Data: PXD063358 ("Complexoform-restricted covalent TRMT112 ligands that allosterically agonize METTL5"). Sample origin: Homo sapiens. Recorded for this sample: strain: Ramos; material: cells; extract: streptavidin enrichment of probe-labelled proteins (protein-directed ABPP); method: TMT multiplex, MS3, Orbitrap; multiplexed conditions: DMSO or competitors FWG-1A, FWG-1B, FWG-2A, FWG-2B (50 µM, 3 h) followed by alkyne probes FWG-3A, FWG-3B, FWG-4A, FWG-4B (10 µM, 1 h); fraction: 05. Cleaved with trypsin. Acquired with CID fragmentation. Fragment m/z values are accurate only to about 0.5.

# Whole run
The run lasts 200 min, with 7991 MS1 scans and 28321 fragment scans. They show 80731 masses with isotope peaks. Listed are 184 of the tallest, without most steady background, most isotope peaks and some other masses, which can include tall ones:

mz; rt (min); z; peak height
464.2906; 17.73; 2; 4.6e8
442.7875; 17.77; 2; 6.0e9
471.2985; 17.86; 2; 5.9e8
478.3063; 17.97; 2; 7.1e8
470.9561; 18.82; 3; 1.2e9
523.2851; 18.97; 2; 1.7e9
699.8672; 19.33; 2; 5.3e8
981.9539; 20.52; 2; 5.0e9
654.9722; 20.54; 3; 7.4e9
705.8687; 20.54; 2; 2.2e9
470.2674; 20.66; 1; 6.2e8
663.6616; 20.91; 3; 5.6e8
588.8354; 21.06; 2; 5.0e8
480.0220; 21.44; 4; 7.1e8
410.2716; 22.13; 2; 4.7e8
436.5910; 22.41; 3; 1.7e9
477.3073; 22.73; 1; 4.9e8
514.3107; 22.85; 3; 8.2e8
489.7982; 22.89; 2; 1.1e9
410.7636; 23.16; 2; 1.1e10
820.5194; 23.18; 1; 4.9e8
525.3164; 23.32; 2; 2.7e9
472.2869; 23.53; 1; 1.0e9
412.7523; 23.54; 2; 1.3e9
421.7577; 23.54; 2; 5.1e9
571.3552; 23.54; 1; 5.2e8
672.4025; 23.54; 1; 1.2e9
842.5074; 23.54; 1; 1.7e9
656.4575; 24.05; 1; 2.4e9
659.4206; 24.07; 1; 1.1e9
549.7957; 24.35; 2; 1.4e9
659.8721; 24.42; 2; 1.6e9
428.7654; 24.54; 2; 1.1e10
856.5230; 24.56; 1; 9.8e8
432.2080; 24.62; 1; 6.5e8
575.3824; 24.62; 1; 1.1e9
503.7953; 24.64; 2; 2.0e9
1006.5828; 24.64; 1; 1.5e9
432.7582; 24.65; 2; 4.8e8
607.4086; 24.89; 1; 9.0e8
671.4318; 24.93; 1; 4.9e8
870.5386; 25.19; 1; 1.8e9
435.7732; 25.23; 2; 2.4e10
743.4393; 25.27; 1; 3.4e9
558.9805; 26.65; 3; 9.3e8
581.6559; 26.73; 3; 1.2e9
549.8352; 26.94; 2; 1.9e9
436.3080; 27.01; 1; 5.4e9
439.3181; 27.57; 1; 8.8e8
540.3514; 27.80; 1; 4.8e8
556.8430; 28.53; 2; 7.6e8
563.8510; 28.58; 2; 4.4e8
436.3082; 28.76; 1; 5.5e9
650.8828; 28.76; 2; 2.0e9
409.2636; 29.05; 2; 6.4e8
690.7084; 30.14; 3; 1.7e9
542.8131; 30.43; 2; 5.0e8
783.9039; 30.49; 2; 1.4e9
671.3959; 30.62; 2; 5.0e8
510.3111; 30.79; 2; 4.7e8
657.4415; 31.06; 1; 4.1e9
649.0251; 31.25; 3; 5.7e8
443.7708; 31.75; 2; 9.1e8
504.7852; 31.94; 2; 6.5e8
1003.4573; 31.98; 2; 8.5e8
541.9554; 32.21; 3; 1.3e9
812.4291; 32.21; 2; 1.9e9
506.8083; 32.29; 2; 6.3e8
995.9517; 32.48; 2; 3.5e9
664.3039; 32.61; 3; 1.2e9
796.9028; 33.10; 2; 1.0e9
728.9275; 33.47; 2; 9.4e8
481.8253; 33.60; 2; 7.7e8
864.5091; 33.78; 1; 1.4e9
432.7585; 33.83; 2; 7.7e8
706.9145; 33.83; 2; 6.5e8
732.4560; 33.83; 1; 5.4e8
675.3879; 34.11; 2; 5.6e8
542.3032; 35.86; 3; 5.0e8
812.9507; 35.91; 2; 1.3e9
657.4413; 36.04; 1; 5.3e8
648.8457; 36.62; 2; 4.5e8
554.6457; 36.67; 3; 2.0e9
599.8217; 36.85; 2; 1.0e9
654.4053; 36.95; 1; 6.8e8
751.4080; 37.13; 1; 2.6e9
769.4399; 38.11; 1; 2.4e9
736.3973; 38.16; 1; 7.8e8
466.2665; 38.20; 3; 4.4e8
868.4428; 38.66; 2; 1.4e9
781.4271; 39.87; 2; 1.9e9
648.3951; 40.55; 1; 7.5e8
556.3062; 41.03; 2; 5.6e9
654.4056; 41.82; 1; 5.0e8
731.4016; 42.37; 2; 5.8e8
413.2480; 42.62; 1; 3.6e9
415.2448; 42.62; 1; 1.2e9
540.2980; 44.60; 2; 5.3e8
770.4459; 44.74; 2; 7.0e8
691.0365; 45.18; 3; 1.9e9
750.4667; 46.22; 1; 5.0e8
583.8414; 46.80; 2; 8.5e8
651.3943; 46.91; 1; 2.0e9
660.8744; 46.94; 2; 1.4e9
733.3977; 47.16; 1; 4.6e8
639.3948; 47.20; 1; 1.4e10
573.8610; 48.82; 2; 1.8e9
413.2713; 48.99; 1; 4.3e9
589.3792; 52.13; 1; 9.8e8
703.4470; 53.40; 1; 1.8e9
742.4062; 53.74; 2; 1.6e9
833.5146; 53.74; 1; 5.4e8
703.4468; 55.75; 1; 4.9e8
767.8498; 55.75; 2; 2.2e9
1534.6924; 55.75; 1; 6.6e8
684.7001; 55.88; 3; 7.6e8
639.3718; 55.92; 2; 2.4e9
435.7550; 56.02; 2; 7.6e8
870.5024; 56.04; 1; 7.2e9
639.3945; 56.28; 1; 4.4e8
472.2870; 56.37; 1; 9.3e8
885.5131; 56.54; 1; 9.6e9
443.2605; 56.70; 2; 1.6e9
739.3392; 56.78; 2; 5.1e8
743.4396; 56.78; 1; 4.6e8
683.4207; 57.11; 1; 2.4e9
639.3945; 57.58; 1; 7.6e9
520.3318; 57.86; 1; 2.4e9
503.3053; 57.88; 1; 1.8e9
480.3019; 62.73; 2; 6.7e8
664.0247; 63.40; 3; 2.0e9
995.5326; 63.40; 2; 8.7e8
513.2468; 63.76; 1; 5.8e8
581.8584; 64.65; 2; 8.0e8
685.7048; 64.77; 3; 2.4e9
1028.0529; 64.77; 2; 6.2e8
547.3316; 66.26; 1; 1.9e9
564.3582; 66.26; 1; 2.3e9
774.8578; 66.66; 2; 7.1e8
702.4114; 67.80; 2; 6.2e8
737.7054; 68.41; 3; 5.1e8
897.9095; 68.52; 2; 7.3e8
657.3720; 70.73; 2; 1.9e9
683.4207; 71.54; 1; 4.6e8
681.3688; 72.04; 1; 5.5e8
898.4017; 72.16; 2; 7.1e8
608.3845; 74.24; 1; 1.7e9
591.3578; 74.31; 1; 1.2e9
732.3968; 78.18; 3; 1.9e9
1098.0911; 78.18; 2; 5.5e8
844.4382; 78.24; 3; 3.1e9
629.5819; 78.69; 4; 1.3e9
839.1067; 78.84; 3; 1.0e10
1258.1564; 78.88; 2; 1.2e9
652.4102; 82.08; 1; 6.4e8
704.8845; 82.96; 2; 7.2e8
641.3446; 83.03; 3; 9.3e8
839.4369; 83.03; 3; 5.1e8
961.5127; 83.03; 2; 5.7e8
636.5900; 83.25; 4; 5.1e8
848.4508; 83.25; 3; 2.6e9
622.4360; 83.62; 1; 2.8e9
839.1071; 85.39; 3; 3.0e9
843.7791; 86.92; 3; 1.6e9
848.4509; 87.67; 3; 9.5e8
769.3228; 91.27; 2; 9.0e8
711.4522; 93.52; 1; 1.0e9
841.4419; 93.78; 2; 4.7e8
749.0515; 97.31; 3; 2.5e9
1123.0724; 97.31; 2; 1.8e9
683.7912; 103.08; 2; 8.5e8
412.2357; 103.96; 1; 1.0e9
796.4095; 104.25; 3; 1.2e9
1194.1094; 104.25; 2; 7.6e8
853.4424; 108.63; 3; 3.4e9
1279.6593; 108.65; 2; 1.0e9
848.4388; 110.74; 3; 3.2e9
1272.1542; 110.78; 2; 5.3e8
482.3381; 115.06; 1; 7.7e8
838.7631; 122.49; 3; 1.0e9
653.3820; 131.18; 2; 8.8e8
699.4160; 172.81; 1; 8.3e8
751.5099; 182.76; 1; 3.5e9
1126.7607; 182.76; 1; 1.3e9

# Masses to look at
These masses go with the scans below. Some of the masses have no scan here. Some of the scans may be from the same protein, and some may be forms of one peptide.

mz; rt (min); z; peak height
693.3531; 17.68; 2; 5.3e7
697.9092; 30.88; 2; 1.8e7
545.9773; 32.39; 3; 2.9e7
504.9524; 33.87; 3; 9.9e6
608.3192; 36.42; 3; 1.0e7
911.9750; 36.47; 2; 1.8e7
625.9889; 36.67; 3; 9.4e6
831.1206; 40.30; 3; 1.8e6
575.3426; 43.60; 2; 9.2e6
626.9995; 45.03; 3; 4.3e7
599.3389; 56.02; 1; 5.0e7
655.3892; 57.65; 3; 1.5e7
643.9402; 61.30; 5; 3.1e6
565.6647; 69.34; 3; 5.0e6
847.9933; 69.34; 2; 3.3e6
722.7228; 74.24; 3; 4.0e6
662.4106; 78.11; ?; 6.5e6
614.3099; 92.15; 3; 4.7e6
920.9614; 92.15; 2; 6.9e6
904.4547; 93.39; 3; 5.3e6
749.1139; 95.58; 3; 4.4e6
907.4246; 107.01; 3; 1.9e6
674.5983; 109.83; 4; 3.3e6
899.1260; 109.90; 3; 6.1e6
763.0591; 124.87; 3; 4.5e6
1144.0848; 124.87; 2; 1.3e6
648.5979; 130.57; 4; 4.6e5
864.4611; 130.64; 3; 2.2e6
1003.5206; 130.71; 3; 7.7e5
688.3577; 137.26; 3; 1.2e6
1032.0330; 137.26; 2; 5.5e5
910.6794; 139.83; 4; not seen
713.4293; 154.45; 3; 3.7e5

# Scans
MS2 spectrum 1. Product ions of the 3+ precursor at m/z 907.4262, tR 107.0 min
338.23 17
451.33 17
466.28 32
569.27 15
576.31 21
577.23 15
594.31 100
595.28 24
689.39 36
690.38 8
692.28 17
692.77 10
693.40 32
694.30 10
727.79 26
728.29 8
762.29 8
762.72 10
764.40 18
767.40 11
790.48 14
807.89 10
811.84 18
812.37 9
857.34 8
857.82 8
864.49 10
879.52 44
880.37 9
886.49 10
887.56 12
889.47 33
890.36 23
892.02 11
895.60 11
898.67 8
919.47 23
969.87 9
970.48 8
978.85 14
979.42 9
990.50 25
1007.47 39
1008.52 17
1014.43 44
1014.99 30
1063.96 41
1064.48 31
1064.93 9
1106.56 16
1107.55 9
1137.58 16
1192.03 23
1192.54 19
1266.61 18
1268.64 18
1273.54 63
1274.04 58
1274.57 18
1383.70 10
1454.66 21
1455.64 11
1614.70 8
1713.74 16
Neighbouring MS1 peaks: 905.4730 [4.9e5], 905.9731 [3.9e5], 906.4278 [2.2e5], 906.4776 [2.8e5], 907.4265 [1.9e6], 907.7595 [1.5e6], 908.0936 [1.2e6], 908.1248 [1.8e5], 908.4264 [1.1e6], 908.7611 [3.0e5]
Proposed peptides:
1. (tmtpro)-DGVLTEAM(ox)MDAC(cam)VQDAVQQYR	fairly high, 95%
Protein: ATPase family AAA domain-containing protein 3B (ATAD3B, Q5T9A4)
Assignments:
  338.23 y2+
  466.28 y3+
  594.31 y4+
  693.40 y5+
  764.40 y6+
  879.52 y7+
  1007.47 y8+
  1106.56 y9+
  1266.61 y10+
  576.31 b3+
  689.39 b4+
  790.48 b5+
  919.47 b6+
  990.50 b7+
  1137.58 b8+
  569.27 b8++
  1268.64 b9+
  1383.70 b10+
  692.28 b10++
  1454.66 b11+
  727.79 b11++
  1614.70 b12+
  807.89 b12++
  1713.74 b13+
  978.85 b15++
  1014.43 b16++
  1063.96 b17++
  1192.03 b19++
  1273.54 b20++
  595.28 y4+ isotope
  690.38 b4+ isotope
  694.30 y5+ isotope
  880.37 y7+ isotope
  1008.52 y8+ isotope
  1107.55 y9+ isotope
  1455.64 b11+ isotope

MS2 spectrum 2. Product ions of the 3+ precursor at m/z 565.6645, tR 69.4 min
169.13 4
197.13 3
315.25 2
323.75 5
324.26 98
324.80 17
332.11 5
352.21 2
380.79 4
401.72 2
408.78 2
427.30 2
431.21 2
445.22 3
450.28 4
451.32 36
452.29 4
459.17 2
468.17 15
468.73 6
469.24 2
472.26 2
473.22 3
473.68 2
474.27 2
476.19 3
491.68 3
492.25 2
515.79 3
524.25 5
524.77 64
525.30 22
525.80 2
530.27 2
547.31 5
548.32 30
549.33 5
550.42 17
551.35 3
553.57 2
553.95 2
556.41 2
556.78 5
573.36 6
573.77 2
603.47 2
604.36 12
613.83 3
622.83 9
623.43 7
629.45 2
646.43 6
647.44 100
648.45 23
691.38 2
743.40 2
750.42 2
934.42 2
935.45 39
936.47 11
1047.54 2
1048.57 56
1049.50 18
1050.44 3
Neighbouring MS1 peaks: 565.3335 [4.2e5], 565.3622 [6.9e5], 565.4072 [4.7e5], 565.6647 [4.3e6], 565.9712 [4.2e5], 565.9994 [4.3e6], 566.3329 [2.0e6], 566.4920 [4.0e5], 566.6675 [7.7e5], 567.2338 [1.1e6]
Proposed peptides:
1. (tmtpro)-EGISEDLPVK(tmtpro)	high, 99%
Protein: E3 ubiquitin-protein ligase MYCBP2 (MYCBP2, O75592)
Assignments:
  451.32 y1+
  550.42 y2+
  647.44 y3+
  324.26 y3++
  380.79 y4++
  604.36 b3+
  691.38 b4+
  935.45 b6+
  468.17 b6++
  1048.57 b7+
  524.77 b7++
  573.36 b8++
  629.45 y3-H2O+
  473.22 b2-H2O+
  515.79 b7-H2O++
  613.83 b9-H2O++
  452.29 y1+ isotope
  551.35 y2+ isotope
  648.45 y3+ isotope
  936.47 b6+ isotope
  1049.50 b7+ isotope

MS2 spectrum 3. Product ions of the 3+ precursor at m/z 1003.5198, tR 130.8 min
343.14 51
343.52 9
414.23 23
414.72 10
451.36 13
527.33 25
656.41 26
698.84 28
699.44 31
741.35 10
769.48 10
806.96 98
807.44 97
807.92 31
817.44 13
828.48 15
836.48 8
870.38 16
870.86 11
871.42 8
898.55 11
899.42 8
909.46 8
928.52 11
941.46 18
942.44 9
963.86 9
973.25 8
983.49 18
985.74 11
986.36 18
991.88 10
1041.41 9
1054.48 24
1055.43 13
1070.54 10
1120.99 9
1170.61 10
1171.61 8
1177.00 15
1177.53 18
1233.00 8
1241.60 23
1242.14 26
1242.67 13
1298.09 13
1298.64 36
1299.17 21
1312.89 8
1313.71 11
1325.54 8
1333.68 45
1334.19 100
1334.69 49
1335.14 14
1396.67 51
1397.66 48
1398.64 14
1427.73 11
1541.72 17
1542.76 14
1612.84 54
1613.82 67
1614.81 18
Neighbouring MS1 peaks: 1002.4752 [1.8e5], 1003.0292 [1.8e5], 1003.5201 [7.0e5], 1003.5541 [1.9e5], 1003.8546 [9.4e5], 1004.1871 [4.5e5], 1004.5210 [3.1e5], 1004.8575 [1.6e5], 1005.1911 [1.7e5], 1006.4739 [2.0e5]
Proposed peptides:
1. (tmtpro)-GAGPQLLEELDNAPGSDAAELELAPAR	high, 99%
Protein: Zinc finger HIT domain-containing protein 2 (ZNHIT2, Q9UHR6)
Assignments:
  343.14 y3+
  414.23 y4+
  527.33 y5+
  656.41 y6+
  769.48 y7+
  898.55 y8+
  1396.67 y14+
  698.84 y14++
  828.48 b6+
  414.72 b6++
  941.46 b7+
  1070.54 b8+
  1312.89 b10+
  1427.73 b11+
  1541.72 b12+
  1612.84 b13+
  806.96 b13++
  1120.99 b20++
  1177.53 b21++
  1241.60 b22++
  1298.64 b23++
  1333.68 b24++
  899.42 y8+ isotope
  942.44 b7+ isotope
  1397.66 y14+ isotope
  1542.76 b12+ isotope
  1613.82 b13+ isotope

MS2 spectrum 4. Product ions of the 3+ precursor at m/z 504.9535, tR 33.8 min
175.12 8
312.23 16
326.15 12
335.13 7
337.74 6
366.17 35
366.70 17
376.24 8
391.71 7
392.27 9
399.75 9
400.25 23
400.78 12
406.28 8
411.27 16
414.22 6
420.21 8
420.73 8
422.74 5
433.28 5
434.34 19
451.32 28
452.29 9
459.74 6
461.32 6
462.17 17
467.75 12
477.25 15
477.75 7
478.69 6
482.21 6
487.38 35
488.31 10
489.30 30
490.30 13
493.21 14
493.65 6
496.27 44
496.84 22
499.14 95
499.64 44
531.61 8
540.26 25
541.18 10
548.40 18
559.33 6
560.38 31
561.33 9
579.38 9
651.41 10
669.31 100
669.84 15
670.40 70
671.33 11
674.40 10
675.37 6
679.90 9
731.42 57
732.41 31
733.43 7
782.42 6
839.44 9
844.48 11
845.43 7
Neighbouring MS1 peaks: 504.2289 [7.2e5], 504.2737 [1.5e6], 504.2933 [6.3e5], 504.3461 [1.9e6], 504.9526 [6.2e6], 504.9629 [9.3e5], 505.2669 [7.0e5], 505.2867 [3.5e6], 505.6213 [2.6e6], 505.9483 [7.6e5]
Proposed peptides:
1. (tmtpro)-ALANGIEEVHR	high, 99%
Protein: Apolipoprotein L3 (APOL3, O95236)
Assignments:
  175.12 y1+
  312.23 y2+
  411.27 y3+
  540.26 y4+
  669.31 y5+
  335.13 y5++
  782.42 y6+
  391.71 y6++
  839.44 y7+
  420.21 y7++
  477.25 y8++
  376.24 b1+
  489.30 b2+
  560.38 b3+
  674.40 b4+
  731.42 b5+
  366.17 b5++
  844.48 b6+
  422.74 b6++
  487.38 b7++
  669.84 b10++
  326.15 y5-H2O++
  461.32 a2+
  499.14 p-H2O+++
  490.30 b2+ isotope
  541.18 y4+ isotope
  561.33 b3+ isotope
  732.41 b5+ isotope
  845.43 b6+ isotope

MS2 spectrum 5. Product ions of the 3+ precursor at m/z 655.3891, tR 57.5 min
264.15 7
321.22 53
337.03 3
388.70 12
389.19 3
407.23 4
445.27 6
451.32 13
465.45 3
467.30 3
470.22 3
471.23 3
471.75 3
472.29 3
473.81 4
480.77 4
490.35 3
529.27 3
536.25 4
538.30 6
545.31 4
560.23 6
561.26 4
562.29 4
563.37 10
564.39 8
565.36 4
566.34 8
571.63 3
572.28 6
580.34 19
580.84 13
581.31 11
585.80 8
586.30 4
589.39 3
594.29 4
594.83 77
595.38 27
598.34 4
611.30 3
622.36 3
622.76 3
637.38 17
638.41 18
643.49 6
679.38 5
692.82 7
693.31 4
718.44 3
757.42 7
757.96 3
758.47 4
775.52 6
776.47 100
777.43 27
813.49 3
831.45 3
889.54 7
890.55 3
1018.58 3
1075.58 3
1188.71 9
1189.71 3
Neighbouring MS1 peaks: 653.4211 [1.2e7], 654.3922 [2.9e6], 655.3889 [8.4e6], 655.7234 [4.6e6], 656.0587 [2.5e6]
Proposed peptides:
1. GK(tmtpro)VEEVELPVEK(tmtpro)	high, 99%
Protein: Protein arginine N-methyltransferase 1 (PRMT1, Q99873) (or a close relative)
Assignments:
  451.32 y1+
  580.34 y2+
  679.38 y3+
  776.47 y4+
  388.70 y4++
  889.54 y5+
  445.27 y5++
  1018.58 y6+
  490.35 b2+
  589.39 b3+
  718.44 b4+
  473.81 b6++
  1075.58 b7+
  538.30 b7++
  1188.71 b8+
  594.83 b8++
  643.49 b9++
  757.42 b11++
  563.37 y2-NH3+
  472.29 b2-H2O+
  777.43 y4+ isotope
  890.55 y5+ isotope
  1189.71 b8+ isotope

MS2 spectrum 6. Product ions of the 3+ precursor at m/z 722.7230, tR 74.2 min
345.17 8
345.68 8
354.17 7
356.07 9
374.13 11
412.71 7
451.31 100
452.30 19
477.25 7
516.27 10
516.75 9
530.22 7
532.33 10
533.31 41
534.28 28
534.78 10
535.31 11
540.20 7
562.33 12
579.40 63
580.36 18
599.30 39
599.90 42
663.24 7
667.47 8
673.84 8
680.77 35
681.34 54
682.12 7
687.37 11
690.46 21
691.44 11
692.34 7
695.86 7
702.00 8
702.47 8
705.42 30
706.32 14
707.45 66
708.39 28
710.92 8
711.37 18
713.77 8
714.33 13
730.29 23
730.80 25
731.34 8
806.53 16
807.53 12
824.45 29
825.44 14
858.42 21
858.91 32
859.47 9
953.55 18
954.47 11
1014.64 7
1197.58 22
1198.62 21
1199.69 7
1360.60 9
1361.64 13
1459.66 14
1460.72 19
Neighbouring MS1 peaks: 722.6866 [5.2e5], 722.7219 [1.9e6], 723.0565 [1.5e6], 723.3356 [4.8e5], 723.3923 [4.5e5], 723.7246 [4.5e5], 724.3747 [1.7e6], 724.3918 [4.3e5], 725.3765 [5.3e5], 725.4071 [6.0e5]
Proposed peptides:
1. (tmtpro)-TYAAIEDEYVQQK(tmtpro)	high, 99%
Protein: Apolipoprotein L3 (APOL3, O95236)
Assignments:
  451.31 y1+
  579.40 y2+
  707.45 y3+
  354.17 y3++
  806.53 y4+
  711.37 b4+
  824.45 b5+
  412.71 b5++
  953.55 b6+
  477.25 b6++
  534.78 b7++
  1197.58 b8+
  599.30 b8++
  1360.60 b9+
  680.77 b9++
  1459.66 b10+
  730.80 b10++
  858.91 b12++
  562.33 y2-NH3+
  690.46 y3-NH3+
  452.30 y1+ isotope
  580.36 y2+ isotope
  691.44 y3-NH3+ isotope
  708.39 y3+ isotope
  825.44 b5+ isotope
  954.47 b6+ isotope
  1198.62 b8+ isotope

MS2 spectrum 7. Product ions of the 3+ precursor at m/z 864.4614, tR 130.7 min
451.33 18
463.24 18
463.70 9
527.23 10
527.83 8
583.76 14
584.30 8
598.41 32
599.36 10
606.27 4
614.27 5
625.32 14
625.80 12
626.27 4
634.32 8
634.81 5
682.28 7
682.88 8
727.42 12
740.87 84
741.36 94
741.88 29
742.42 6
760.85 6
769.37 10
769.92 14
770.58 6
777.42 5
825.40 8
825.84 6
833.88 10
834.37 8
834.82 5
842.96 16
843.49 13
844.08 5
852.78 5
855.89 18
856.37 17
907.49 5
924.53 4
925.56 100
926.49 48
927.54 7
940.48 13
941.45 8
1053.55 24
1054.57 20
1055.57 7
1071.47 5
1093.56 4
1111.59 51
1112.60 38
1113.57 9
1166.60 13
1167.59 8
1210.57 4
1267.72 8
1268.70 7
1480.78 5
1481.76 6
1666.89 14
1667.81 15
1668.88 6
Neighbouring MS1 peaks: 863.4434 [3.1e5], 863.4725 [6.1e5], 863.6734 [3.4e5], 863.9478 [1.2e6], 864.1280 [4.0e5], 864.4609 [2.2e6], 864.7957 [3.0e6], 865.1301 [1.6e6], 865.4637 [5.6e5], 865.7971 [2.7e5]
Proposed peptides:
1. (tmtpro)-DDELYILTNVGEPTEFK(tmtpro)	high, 99%
Protein: Prolyl endopeptidase-like (PREPL, Q4J6C6)
Assignments:
  451.33 y1+
  598.41 y2+
  727.42 y3+
  925.56 y5+
  463.24 y5++
  1054.57 y6+
  1111.59 y7+
  1210.57 y8+
  777.42 b4+
  940.48 b5+
  1053.55 b6+
  527.23 b6++
  1166.60 b7+
  1267.72 b8+
  634.32 b8++
  1480.78 b10+
  741.36 b10++
  769.37 b11++
  1666.89 b12+
  833.88 b12++
  907.49 y5-H2O+
  1093.56 y7-H2O+
  625.32 b8-H2O++
  682.28 b9-H2O++
  825.40 b12-H2O++ or b12-NH3++
  599.36 y2+ isotope
  926.49 y5+ isotope
  941.45 b5+ isotope
  1055.57 y6+ isotope
  1112.60 y7+ isotope
  1167.59 b7+ isotope
  1268.70 b8+ isotope
  1481.76 b10+ isotope
  1667.81 b12+ isotope

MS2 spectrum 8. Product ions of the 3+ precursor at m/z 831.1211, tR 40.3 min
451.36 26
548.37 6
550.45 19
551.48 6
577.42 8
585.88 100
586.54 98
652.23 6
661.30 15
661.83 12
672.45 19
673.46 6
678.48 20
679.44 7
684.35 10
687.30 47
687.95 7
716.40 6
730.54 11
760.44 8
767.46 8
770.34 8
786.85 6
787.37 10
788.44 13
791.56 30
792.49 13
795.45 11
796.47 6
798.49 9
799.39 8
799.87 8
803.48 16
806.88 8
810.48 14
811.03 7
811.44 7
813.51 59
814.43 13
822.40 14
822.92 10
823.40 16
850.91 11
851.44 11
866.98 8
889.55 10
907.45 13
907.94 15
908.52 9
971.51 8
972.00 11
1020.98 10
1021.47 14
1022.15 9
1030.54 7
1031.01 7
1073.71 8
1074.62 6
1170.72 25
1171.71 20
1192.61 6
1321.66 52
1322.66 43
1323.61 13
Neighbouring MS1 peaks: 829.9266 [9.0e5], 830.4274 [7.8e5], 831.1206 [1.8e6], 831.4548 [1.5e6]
Proposed peptides:
1. SSEEPTEK(tmtpro)EPPGQLQVK(tmtpro)	high, 99%
Protein: Cip1-interacting zinc finger protein (CIZ1, Q9ULV3)
Assignments:
  451.36 y1+
  550.45 y2+
  678.48 y3+
  791.56 y4+
  1073.71 y7+
  1170.72 y8+
  585.88 y8++
  687.30 y13+++
  760.44 b7+
  1192.61 b8+
  1321.66 b9+
  661.30 b9++
  787.37 b12++
  850.91 b13++
  907.94 b14++
  971.51 b15++
  551.48 y2+ isotope
  679.44 y3+ isotope
  792.49 y4+ isotope
  1074.62 y7+ isotope
  1171.71 y8+ isotope
  1322.66 b9+ isotope

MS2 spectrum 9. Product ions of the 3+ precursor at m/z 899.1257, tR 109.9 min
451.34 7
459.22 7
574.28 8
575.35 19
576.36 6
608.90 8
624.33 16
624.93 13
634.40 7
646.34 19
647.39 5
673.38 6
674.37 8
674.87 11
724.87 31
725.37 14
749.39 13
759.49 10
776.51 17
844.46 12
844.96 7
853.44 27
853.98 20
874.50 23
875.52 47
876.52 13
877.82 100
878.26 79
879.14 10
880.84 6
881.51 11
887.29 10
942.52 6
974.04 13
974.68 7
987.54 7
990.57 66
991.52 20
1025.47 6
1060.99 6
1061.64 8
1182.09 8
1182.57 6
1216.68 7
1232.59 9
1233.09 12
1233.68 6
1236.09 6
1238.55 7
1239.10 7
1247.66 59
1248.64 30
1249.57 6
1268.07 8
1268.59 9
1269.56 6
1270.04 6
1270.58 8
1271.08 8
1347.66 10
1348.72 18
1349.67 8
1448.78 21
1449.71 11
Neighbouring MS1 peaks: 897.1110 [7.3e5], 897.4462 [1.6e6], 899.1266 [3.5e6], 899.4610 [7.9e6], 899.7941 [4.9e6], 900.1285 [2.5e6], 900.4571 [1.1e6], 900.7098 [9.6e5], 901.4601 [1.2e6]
Proposed peptides:
1. (tmtpro)-AAETVVDPEMTPYLDIANQTGR	high, 99%
Protein: NEDD8 ultimate buster 1 (NUB1, Q9Y5A7)
Assignments:
  575.35 y5+
  646.34 y6+
  759.49 y7+
  874.50 y8+
  987.54 y9+
  1247.66 y11+
  624.33 y11++
  1348.72 y12+
  674.87 y12++
  853.44 y15++
  776.51 b5+
  875.52 b6+
  990.57 b7+
  1216.68 b9+
  608.90 b9++
  1347.66 b10+
  1448.78 b11+
  724.87 b11++
  1025.47 b16++
  1182.09 b19++
  1233.09 b20++
  844.46 y15-H2O++
  647.39 y6+ isotope
  876.52 b6+ isotope
  991.52 b7+ isotope
  1248.64 y11+ isotope
  1349.67 y12+ isotope
  1449.71 b11+ isotope

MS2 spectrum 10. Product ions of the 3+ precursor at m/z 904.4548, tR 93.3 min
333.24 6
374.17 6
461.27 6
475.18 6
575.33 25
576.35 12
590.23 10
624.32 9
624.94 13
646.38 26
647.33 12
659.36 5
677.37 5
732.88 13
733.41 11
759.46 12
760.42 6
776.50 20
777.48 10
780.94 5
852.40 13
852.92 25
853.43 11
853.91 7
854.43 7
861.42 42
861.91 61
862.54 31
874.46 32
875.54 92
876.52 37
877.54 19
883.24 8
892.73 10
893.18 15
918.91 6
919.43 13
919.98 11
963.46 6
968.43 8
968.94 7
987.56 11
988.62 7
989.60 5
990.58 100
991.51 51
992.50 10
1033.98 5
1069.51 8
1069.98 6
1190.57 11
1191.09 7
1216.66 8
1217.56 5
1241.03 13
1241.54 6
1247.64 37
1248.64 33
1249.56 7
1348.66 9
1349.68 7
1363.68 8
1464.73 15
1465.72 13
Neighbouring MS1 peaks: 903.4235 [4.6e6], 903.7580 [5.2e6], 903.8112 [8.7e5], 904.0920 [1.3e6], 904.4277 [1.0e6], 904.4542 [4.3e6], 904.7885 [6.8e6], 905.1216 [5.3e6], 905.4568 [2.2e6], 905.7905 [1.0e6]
Compared with scan 9, this peptide measures about 15.99 Da heavier. The peaks in common include that scan's y5+, y6+, y7+, y8+, y9+, y11+, y11++ and y12+. Moved by the same mass, divided by the ion's charge: scan 9's b10+ to 1363.68, b11+ to 1464.73, b11++ to 732.88, b19++ to 1190.57, b20++ to 1241.03.
Proposed peptides:
1. (tmtpro)-AAETVVDPEM(ox)TPYLDIANQTGR	high, 99%
Protein: NEDD8 ultimate buster 1 (NUB1, Q9Y5A7)
Assignments:
  333.24 y3+
  461.27 y4+
  575.33 y5+
  646.38 y6+
  759.46 y7+
  874.46 y8+
  987.56 y9+
  1247.64 y11+
  624.32 y11++
  1348.66 y12+
  861.91 y15++
  918.91 y16++
  677.37 b4+
  776.50 b5+
  875.54 b6+
  990.58 b7+
  1216.66 b9+
  1363.68 b10+
  1464.73 b11+
  732.88 b11++
  1190.57 b19++
  1241.03 b20++
  852.40 y15-H2O++
  659.36 b4-H2O+
  1069.51 b17++ or b8-H2O+
  647.33 y6+ isotope
  760.42 y7+ isotope
  777.48 b5+ isotope
  876.52 b6+ isotope
  988.62 y9+ isotope
  991.51 b7+ isotope
  1217.56 b9+ isotope
  1248.64 y11+ isotope
  1349.68 y12+ isotope
  1465.72 b11+ isotope

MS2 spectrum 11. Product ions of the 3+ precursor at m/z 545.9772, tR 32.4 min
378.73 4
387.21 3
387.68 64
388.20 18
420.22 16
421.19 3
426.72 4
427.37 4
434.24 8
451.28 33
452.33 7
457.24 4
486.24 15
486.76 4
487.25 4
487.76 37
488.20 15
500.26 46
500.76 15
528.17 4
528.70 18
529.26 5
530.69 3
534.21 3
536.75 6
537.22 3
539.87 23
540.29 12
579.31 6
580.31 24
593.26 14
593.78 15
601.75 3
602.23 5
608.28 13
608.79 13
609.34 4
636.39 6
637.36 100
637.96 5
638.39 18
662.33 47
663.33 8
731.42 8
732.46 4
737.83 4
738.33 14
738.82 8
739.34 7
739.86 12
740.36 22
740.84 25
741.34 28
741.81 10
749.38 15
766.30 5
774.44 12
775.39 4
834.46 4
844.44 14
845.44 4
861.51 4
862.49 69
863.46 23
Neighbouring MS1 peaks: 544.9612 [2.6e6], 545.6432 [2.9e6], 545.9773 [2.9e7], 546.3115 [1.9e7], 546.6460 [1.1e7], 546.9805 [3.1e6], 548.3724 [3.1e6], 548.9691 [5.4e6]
Proposed peptides:
1. (tmtpro)-ELDSLHGEK(tmtpro)	high, 99%
Protein: Synaptonemal complex central element protein 1 (SYCE1, Q8N0S2)
Assignments:
  451.28 y1+
  580.31 y2+
  637.36 y3+
  774.44 y4+
  387.68 y4++
  487.76 y6++
  662.33 b3+
  749.38 b4+
  862.49 b5+
  500.26 b6++
  528.70 b7++
  844.44 b5-H2O+
  540.29 p-H2O+++
  452.33 y1+ isotope
  663.33 b3+ isotope
  775.39 y4+ isotope
  845.44 b5-H2O+ isotope
  863.46 b5+ isotope

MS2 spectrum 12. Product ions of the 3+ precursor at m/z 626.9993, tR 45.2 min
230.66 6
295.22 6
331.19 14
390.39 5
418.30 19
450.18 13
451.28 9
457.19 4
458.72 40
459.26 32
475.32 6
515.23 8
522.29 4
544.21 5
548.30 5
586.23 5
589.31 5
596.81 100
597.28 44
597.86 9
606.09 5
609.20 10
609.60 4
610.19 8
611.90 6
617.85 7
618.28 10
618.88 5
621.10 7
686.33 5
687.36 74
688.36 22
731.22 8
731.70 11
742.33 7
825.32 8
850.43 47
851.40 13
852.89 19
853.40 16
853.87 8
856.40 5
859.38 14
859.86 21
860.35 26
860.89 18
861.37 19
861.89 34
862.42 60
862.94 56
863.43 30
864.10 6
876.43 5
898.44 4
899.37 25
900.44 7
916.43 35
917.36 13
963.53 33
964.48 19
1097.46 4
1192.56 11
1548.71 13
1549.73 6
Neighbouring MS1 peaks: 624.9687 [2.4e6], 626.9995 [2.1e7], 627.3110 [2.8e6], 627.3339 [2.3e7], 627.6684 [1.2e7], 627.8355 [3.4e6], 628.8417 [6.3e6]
Proposed peptides:
1. (tmtpro)-IGPDYIPTEEERR	high, 99%
Protein: OCIA domain-containing protein 1 (OCIAD1, Q9NX40)
Assignments:
  331.19 y2+
  230.66 y3++
  589.31 y4+
  295.22 y4++
  916.43 y7+
  458.72 y7++
  515.23 y8++
  1192.56 y9+
  596.81 y9++
  731.70 y12++
  418.30 b1+
  475.32 b2+
  687.36 b4+
  850.43 b5+
  963.53 b6+
  1548.71 b11+
  852.89 b12++
  898.44 y7-H2O+
  899.37 y7-NH3+
  457.19 b2-H2O+
  390.39 a1+
  450.18 y7-NH3++ or y7-H2O++
  621.10 p-H2O+++
  688.36 b4+ isotope
  851.40 b5+ isotope
  900.44 y7-NH3+ isotope
  917.36 y7+ isotope
  964.48 b6+ isotope
  1549.73 b11+ isotope

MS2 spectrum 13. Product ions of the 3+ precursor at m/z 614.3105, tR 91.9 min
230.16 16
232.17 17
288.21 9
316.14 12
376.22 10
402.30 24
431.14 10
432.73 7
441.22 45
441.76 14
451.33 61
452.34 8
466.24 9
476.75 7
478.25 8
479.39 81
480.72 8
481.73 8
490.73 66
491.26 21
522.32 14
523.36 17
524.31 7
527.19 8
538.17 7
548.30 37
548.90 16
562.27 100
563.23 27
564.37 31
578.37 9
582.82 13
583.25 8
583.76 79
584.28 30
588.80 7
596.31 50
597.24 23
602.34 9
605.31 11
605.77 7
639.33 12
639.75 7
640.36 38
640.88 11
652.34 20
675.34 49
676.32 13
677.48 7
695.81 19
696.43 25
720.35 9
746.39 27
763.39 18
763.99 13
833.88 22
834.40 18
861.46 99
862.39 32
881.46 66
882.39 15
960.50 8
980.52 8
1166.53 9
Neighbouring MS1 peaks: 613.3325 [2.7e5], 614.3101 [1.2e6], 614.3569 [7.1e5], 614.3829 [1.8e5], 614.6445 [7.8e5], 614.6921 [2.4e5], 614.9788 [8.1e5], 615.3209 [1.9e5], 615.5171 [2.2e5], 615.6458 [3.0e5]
Proposed peptides:
1. (tmtpro)-AFENDVDALC(cam)NLR	high, 99%
Protein: Propionyl-CoA carboxylase beta chain, mitochondrial (PCCB, P05166)
Assignments:
  288.21 y2+
  402.30 y3+
  562.27 y4+
  675.34 y5+
  746.39 y6+
  861.46 y7+
  431.14 y7++
  960.50 y8+
  480.72 y8++
  538.17 y9++
  376.22 b1+
  523.36 b2+
  652.34 b3+
  881.46 b5+
  441.22 b5++
  980.52 b6+
  490.73 b6++
  548.30 b7++
  1166.53 b8+
  583.76 b8++
  640.36 b9++
  720.35 b10++
  833.88 b12++
  481.73 b6-H2O++
  524.31 b2+ isotope
  563.23 y4+ isotope
  676.32 y5+ isotope
  862.39 y7+ isotope
  882.39 b5+ isotope

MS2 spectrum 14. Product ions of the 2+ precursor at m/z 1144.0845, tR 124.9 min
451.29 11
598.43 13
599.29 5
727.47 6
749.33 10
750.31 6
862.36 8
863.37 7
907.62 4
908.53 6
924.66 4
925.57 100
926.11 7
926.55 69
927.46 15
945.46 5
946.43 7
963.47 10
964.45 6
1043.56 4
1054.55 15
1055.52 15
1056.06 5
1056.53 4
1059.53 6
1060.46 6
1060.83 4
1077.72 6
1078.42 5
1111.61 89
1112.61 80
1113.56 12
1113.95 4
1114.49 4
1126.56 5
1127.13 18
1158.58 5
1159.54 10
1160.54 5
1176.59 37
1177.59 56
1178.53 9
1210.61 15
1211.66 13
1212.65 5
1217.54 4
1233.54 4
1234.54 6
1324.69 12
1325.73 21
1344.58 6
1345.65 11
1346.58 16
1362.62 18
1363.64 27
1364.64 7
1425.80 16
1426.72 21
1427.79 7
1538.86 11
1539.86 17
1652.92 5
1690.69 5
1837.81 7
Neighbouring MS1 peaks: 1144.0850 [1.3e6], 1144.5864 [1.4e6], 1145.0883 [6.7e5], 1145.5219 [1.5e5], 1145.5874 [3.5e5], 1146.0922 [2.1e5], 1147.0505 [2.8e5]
Relative to scan 7, this peptide measures about 304.21 Da lighter. The peaks in common include scan 7's y1+, y2+, y3+, y5+, y6+, y7+ and y8+. Moved by the same mass: scan 7's b6+ to 749.33, b7+ to 862.36, b8+ to 963.47, b10+ to 1176.59, b12+ to 1362.62.
Proposed peptides:
1. DDELYILTNVGEPTEFK(tmtpro)	high, 99%
Protein: Prolyl endopeptidase-like (PREPL, Q4J6C6)
Assignments:
  451.29 y1+
  598.43 y2+
  727.47 y3+
  925.57 y5+
  1054.55 y6+
  1111.61 y7+
  1210.61 y8+
  1324.69 y9+
  1425.80 y10+
  1538.86 y11+
  749.33 b6+
  862.36 b7+
  963.47 b8+
  1176.59 b10+
  1233.54 b11+
  1362.62 b12+
  907.62 y5-H2O+
  908.53 y5-NH3+
  945.46 b8-H2O+
  946.43 b8-NH3+
  1059.53 b9-H2O+
  1060.46 b9-NH3+
  1158.58 b10-H2O+
  1159.54 b10-NH3+
  1344.58 b12-H2O+
  1345.65 b12-NH3+
  599.29 y2+ isotope
  750.31 b6+ isotope
  964.45 b8+ isotope
  1160.54 b10-NH3+ isotope
  1211.66 y8+ isotope

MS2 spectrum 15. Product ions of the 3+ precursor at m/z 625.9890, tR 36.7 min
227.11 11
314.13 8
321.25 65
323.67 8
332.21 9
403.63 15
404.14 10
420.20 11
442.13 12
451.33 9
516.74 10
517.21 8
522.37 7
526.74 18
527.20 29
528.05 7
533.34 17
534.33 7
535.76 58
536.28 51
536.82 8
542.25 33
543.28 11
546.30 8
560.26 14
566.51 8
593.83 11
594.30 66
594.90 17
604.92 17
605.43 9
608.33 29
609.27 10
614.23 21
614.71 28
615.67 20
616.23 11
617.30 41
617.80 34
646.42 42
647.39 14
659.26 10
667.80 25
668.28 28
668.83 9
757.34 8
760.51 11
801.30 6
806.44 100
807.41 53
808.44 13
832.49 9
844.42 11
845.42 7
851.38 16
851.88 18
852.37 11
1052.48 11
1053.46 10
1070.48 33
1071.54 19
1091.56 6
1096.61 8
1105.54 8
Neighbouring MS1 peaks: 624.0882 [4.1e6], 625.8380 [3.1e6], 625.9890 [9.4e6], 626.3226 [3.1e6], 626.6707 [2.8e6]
Proposed peptides:
1. (tmtpro)-EVLC(cam)PESQSPNGVR	fairly high, 90%
Protein: Ribosomal RNA processing protein 1 homolog B (RRP1B, Q14684)
Assignments:
  542.25 y5+
  757.34 y7+
  844.42 y8+
  1070.48 y10+
  535.76 y10++
  616.23 y11++
  533.34 b2+
  646.42 b3+
  323.67 b3++
  806.44 b4+
  560.26 b7++
  667.80 b9++
  851.88 b13++
  314.13 y3-NH3+
  1052.48 y10-H2O+
  1091.56 a7+
  534.33 b2+ isotope
  543.28 y5+ isotope
  647.39 b3+ isotope
  807.41 b4+ isotope
  845.42 y8+ isotope
  1071.54 y10+ isotope

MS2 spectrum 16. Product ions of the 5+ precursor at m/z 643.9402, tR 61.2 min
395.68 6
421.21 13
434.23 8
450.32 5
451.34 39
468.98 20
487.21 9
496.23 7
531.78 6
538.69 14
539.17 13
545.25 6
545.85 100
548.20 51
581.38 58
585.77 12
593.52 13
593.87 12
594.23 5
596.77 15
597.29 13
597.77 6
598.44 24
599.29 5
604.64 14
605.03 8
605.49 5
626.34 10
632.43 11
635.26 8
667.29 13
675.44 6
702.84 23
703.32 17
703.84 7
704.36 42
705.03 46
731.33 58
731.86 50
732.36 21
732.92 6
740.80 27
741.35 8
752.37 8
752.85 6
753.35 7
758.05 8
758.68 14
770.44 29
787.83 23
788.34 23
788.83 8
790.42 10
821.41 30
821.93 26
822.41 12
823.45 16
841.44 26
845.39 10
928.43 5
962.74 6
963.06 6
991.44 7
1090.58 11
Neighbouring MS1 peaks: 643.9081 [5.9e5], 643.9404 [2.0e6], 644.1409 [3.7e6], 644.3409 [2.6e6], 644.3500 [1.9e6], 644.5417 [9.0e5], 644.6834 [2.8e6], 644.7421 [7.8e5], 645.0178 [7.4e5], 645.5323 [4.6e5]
Proposed peptides:
1. (tmtpro)-EPNAEVPRPIPHIGPDYIPTEEERR	high, 99%
Protein: OCIA domain-containing protein 1 (OCIAD1, Q9NX40)
Assignments:
  596.77 y9++
  702.84 y11++
  731.33 y12++
  788.34 y13++
  434.23 b1+
  845.39 b5+
  704.36 b10++
  821.41 b12++
  548.20 b12+++

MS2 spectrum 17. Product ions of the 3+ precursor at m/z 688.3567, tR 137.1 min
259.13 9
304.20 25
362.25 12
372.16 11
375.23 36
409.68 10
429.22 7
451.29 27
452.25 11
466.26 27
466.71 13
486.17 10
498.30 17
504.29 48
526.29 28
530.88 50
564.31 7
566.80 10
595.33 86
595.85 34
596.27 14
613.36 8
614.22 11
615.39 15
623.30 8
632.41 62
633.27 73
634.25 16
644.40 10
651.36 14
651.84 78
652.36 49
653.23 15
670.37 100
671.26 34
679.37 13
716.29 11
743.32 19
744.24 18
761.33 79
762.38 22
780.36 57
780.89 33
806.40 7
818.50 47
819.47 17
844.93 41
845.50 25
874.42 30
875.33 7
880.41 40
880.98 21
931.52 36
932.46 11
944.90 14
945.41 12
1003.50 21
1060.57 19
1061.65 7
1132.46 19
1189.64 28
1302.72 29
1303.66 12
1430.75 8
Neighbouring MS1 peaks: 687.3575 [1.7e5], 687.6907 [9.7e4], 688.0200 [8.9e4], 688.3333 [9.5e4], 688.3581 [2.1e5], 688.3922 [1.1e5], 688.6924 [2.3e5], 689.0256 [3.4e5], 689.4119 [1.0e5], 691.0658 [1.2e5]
Proposed peptides:
1. (tmtpro)-DLVWLEEIQEEAER	high, 99%
Protein: Inner centromere protein (INCENP, Q9NQS7)
Assignments:
  304.20 y2+
  375.23 y3+
  504.29 y4+
  633.27 y5+
  761.33 y6+
  874.42 y7+
  1003.50 y8+
  1132.46 y9+
  566.80 y9++
  623.30 y10++
  716.29 y11++
  632.41 b3+
  818.50 b4+
  931.52 b5+
  466.26 b5++
  1060.57 b6+
  1189.64 b7+
  595.33 b7++
  1302.72 b8+
  651.84 b8++
  1430.75 b9+
  780.36 b10++
  844.93 b11++
  880.41 b12++
  944.90 b13++
  486.17 y4-H2O+
  743.32 y6-H2O+
  634.25 y5+ isotope
  762.38 y6+ isotope
  819.47 b4+ isotope
  875.33 y7+ isotope
  932.46 b5+ isotope
  1061.65 b6+ isotope
  1303.66 b8+ isotope

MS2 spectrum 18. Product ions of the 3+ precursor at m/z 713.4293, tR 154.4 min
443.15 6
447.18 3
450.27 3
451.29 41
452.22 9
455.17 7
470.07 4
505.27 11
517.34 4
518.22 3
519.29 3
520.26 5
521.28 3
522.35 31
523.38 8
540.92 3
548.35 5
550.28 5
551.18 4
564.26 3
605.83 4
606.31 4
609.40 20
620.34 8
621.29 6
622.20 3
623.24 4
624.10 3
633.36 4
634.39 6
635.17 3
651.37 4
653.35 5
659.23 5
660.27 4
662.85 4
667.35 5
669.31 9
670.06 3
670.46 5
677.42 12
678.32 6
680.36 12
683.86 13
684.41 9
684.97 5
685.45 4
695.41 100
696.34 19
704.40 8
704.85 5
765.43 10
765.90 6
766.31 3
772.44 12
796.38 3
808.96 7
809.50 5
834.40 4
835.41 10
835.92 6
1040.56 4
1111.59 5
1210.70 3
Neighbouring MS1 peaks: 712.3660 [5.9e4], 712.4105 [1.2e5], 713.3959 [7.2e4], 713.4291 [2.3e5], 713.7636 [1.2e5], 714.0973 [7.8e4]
Proposed peptides:
1. VTATVAGLTLLAVGVYSAK(tmtpro)	high, 99%
Protein: ATPase family AAA domain-containing protein 3B (ATAD3B, Q5T9A4) (or a close relative)
Assignments:
  451.29 y1+
  522.35 y2+
  609.40 y3+
  772.44 y4+
  1040.56 b11+
  1111.59 b12+
  1210.70 b13+
  683.86 b15++
  765.43 b16++
  704.40 y11-H2O++
  695.41 b8-H2O+
  835.41 b18-H2O++
  452.22 y1+ isotope
  523.38 y2+ isotope
  696.34 b8-H2O+ isotope

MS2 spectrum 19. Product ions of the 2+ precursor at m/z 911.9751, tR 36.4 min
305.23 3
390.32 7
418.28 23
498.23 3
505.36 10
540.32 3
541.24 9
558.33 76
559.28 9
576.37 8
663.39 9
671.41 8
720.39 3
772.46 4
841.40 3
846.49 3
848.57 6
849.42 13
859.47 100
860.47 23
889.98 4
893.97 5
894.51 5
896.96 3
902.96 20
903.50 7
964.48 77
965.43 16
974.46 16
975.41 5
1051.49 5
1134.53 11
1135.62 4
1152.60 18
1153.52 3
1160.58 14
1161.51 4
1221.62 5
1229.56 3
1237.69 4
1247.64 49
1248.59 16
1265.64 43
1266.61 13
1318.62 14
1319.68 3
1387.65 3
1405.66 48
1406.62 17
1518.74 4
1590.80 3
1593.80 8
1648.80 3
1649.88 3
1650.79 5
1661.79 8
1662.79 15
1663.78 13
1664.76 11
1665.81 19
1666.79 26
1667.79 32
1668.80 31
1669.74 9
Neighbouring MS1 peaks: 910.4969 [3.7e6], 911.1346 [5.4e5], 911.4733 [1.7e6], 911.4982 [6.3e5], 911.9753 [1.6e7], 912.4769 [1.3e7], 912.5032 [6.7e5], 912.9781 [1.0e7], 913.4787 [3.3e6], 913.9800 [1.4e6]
Proposed peptides:
1. (tmtpro)-LSASGEDSTIPQASR	high, 99%
Protein: B-cell lymphoma 6 protein (BCL6, P41182)
Assignments:
  558.33 y5+
  671.41 y6+
  772.46 y7+
  859.47 y8+
  974.46 y9+
  1160.58 y11+
  1247.64 y12+
  1318.62 y13+
  1405.66 y14+
  418.28 b1+
  505.36 b2+
  576.37 b3+
  663.39 b4+
  720.39 b5+
  849.42 b6+
  964.48 b7+
  1051.49 b8+
  1152.60 b9+
  1265.64 b10+
  1648.80 b14+
  540.32 y5-H2O+
  541.24 y5-NH3+
  841.40 y8-H2O+
  1229.56 y12-H2O+
  1387.65 y14-H2O+
  1134.53 b9-H2O+
  390.32 a1+
  1237.69 a10+
  902.96 p-H2O++
  559.28 y5+ isotope
  860.47 y8+ isotope
  965.43 b7+ isotope
  975.41 y9+ isotope
  1135.62 b9-H2O+ isotope
  1153.52 b9+ isotope
  1161.51 y11+ isotope
  1248.59 y12+ isotope
  1266.61 b10+ isotope
  1319.68 y13+ isotope
  1406.62 y14+ isotope
  1649.88 b14+ isotope

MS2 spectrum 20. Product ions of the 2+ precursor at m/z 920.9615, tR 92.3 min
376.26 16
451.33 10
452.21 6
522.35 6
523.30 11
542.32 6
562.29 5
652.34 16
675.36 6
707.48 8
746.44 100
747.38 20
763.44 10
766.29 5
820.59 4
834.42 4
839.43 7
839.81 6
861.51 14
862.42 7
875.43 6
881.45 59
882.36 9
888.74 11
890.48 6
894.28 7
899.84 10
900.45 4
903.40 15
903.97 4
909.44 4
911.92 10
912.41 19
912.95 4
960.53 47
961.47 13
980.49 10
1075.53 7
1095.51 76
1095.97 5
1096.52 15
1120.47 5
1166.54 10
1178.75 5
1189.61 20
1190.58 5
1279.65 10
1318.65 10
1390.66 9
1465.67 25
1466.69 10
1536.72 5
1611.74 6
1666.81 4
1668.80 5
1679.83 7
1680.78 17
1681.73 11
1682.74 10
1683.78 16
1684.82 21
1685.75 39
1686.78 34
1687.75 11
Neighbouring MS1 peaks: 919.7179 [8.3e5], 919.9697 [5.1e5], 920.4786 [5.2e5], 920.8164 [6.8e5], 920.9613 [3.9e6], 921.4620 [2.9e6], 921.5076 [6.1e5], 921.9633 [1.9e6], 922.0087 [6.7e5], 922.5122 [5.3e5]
Same neutral mass as scan 13, at another charge and at about the same time. The peaks in common include that scan's b5+, b6+, b8+, y4+, y5+, y6+, y7+ and y8+.
Proposed peptides:
1. (tmtpro)-AFENDVDALC(cam)NLR	high, 99%
Protein: Propionyl-CoA carboxylase beta chain, mitochondrial (PCCB, P05166)
Assignments:
  562.29 y4+
  675.36 y5+
  746.44 y6+
  861.51 y7+
  960.53 y8+
  1075.53 y9+
  1189.61 y10+
  1318.65 y11+
  1465.67 y12+
  376.26 b1+
  523.30 b2+
  652.34 b3+
  766.29 b4+
  881.45 b5+
  980.49 b6+
  1095.51 b7+
  1166.54 b8+
  1279.65 b9+
  1666.81 b12+
  1536.72 b11-NH3+
  911.92 p-H2O++
  747.38 y6+ isotope
  862.42 y7+ isotope
  882.36 b5+ isotope
  961.47 y8+ isotope
  1190.58 y10+ isotope
  1466.69 y12+ isotope

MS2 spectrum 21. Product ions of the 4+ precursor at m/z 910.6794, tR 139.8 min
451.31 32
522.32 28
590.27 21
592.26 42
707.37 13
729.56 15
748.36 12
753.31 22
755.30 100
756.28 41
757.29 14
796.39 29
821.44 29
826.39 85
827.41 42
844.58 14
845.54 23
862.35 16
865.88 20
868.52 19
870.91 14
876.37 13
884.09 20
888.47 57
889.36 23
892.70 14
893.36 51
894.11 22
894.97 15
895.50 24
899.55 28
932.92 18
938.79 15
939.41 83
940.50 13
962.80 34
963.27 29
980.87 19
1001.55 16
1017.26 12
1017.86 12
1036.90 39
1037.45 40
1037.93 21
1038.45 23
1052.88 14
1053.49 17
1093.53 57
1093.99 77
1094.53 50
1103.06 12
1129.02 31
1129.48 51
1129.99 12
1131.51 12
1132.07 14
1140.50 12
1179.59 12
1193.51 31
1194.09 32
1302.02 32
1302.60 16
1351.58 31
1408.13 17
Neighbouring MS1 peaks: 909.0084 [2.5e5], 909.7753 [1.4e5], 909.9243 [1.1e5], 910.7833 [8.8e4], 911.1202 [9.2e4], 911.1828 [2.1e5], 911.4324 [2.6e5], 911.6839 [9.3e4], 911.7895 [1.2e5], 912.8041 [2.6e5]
Proposed peptides:
1. (tmtpro)-LFELGPDGGDHETDGDLLAETDVLAYDC(cam)AAR	fairly high, 90%
Protein: E3 ubiquitin-protein ligase MYCBP2 (MYCBP2, O75592)
Assignments:
  592.26 y5+
  755.30 y6+
  826.39 y7+
  939.41 y8+
  980.87 b16++
  1037.45 b17++
  1093.99 b18++
  1129.48 b19++
  1193.51 b20++
  1302.02 b22++
  1351.58 b23++
  1408.13 b24++ or y27-H2O++
  756.28 y6+ isotope
  827.41 y7+ isotope
  940.50 y8+ isotope

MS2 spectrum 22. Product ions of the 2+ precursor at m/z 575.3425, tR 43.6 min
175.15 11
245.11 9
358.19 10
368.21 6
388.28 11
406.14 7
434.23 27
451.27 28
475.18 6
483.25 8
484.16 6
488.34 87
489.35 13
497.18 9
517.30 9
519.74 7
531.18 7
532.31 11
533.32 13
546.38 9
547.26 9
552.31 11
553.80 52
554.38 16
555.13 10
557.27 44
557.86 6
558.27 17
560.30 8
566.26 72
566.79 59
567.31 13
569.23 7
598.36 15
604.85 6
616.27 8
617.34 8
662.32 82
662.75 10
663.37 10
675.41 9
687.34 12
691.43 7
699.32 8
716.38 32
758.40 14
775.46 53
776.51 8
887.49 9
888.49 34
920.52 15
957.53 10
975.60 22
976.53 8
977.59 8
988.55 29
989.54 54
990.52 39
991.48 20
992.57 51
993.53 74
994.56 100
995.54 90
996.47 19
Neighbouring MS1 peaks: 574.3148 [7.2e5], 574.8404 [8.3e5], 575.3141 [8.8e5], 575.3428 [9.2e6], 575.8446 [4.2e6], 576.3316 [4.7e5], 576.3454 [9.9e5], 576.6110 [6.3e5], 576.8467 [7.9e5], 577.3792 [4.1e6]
Proposed peptides:
1. (tmtpro)-EVEILSR	medium, 70%
2. (tmtpro)-EVELLSR	very low, 30%
Protein: WD repeat and coiled-coil-containing protein (WDCP, Q9H6R7) (or a close relative)
Assignments (best match):
  175.15 y1+
  488.34 y4+
  617.34 y5+
  716.38 y6+
  434.23 b1+
  533.32 b2+
  662.32 b3+
  775.46 b4+
  888.49 b5+
  975.60 b6+
  358.19 y3-NH3+
  957.53 b6-H2O+
  406.14 a1+
  245.11 y2-NH3+ or y4++
  566.26 p-H2O++
  489.35 y4+ isotope
  776.51 b4+ isotope
  976.53 b6+ isotope

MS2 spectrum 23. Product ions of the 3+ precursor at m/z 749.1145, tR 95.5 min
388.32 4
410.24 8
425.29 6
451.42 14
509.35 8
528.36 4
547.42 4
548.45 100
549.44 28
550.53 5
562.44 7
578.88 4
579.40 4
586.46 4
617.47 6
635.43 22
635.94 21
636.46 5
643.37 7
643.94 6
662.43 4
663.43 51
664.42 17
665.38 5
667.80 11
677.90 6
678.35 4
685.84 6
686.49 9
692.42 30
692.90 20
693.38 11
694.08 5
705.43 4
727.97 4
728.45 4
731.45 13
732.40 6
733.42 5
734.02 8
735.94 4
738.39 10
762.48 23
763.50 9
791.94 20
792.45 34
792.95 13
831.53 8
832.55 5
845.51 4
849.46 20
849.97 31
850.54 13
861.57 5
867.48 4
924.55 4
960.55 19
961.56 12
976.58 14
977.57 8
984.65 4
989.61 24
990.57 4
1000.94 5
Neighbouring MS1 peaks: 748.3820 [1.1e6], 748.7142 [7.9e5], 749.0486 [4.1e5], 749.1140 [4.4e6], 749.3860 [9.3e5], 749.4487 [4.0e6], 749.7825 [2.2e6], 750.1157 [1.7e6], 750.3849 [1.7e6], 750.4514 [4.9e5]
Proposed peptides:
1. DVAIK(tmtpro)EPLVDVVDPK(tmtpro)	high, 99%
Protein: Protein arginine N-methyltransferase 1 (PRMT1, Q99873)
Assignments:
  451.42 y1+
  548.45 y2+
  663.43 y3+
  762.48 y4+
  861.57 y5+
  976.58 y6+
  643.37 y9++
  831.53 b5+
  960.55 b6+
  635.43 b9++
  692.90 b10++
  792.45 b12++
  849.97 b13++
  549.44 y2+ isotope
  664.42 y3+ isotope
  763.50 y4+ isotope
  832.55 b5+ isotope
  961.56 b6+ isotope
  977.57 y6+ isotope

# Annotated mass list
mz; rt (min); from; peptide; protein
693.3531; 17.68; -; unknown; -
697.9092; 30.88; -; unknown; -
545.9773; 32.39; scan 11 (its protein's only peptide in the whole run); (tmtpro)-ELDSLHGEK(tmtpro); SYCE1 (rests on one peptide)
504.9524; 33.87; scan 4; (tmtpro)-ALANGIEEVHR; APOL3
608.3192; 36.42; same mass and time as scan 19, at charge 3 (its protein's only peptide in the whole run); (tmtpro)-LSASGEDSTIPQASR; BCL6 (rests on one peptide)
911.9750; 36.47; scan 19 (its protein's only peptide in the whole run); (tmtpro)-LSASGEDSTIPQASR; BCL6 (rests on one peptide)
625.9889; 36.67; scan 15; (tmtpro)-EVLC(cam)PESQSPNGVR; RRP1B
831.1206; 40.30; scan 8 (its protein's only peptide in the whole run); SSEEPTEK(tmtpro)EPPGQLQVK(tmtpro); CIZ1 (rests on one peptide)
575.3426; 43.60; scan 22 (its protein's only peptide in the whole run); (tmtpro)-EVEILSR (I or L uncertain); WDCP (or a close relative) (rests on one peptide)
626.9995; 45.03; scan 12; (tmtpro)-IGPDYIPTEEERR; OCIAD1
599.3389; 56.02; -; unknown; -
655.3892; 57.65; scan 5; GK(tmtpro)VEEVELPVEK(tmtpro); PRMT1 (or a close relative)
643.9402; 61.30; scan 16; (tmtpro)-EPNAEVPRPIPHIGPDYIPTEEERR; OCIAD1
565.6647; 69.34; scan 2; (tmtpro)-EGISEDLPVK(tmtpro); MYCBP2
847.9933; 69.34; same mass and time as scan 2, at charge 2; (tmtpro)-EGISEDLPVK(tmtpro); MYCBP2
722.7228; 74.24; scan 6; (tmtpro)-TYAAIEDEYVQQK(tmtpro); APOL3
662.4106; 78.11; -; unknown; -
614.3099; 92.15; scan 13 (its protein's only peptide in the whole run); (tmtpro)-AFENDVDALC(cam)NLR; PCCB (rests on one peptide)
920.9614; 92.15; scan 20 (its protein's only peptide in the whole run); (tmtpro)-AFENDVDALC(cam)NLR; PCCB (rests on one peptide)
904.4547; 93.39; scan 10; (tmtpro)-AAETVVDPEM(ox)TPYLDIANQTGR; NUB1
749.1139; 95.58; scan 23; DVAIK(tmtpro)EPLVDVVDPK(tmtpro); PRMT1
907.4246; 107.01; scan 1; (tmtpro)-DGVLTEAM(ox)MDAC(cam)VQDAVQQYR; ATAD3B
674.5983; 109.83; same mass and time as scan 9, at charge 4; (tmtpro)-AAETVVDPEMTPYLDIANQTGR; NUB1
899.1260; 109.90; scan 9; (tmtpro)-AAETVVDPEMTPYLDIANQTGR; NUB1
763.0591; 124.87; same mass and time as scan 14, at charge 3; DDELYILTNVGEPTEFK(tmtpro); PREPL
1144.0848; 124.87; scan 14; DDELYILTNVGEPTEFK(tmtpro); PREPL
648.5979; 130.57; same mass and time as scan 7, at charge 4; (tmtpro)-DDELYILTNVGEPTEFK(tmtpro); PREPL
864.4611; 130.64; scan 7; (tmtpro)-DDELYILTNVGEPTEFK(tmtpro); PREPL
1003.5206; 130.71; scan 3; (tmtpro)-GAGPQLLEELDNAPGSDAAELELAPAR; ZNHIT2
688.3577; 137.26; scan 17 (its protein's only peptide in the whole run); (tmtpro)-DLVWLEEIQEEAER; INCENP (rests on one peptide)
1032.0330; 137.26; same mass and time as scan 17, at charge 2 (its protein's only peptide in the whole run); (tmtpro)-DLVWLEEIQEEAER; INCENP (rests on one peptide)
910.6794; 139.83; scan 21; (tmtpro)-LFELGPDGGDHETDGDLLAETDVLAYDC(cam)AAR; MYCBP2
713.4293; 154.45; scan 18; VTATVAGLTLLAVGVYSAK(tmtpro); ATAD3B (or a close relative)

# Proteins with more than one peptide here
- Scans 1 and 18: 2 peptides of ATPase family AAA domain-containing protein 3B (ATAD3B, Q5T9A4). These scans cover residues 247-265 and 546-566 of its 648 residues. 1 of the peptides could also come from a close relative.
- Scans 2 and 21: 2 peptides of E3 ubiquitin-protein ligase MYCBP2 (MYCBP2, O75592). These scans cover residues 1282-1312 and 3380-3389 of its 4678 residues.
- Scans 4 and 6: 2 peptides of Apolipoprotein L3 (APOL3, O95236). These scans cover residues 132-144 and 172-182 of its 402 residues.
- Scans 5 and 23: 2 peptides of Protein arginine N-methyltransferase 1 (PRMT1, Q99873). These scans cover residues 144-155 and 229-243 of its 371 residues. 1 of the peptides could also come from a close relative.
- Scans 12 and 16: 2 peptides of OCIA domain-containing protein 1 (OCIAD1, Q9NX40). These scans cover residues 9-33 of its 245 residues.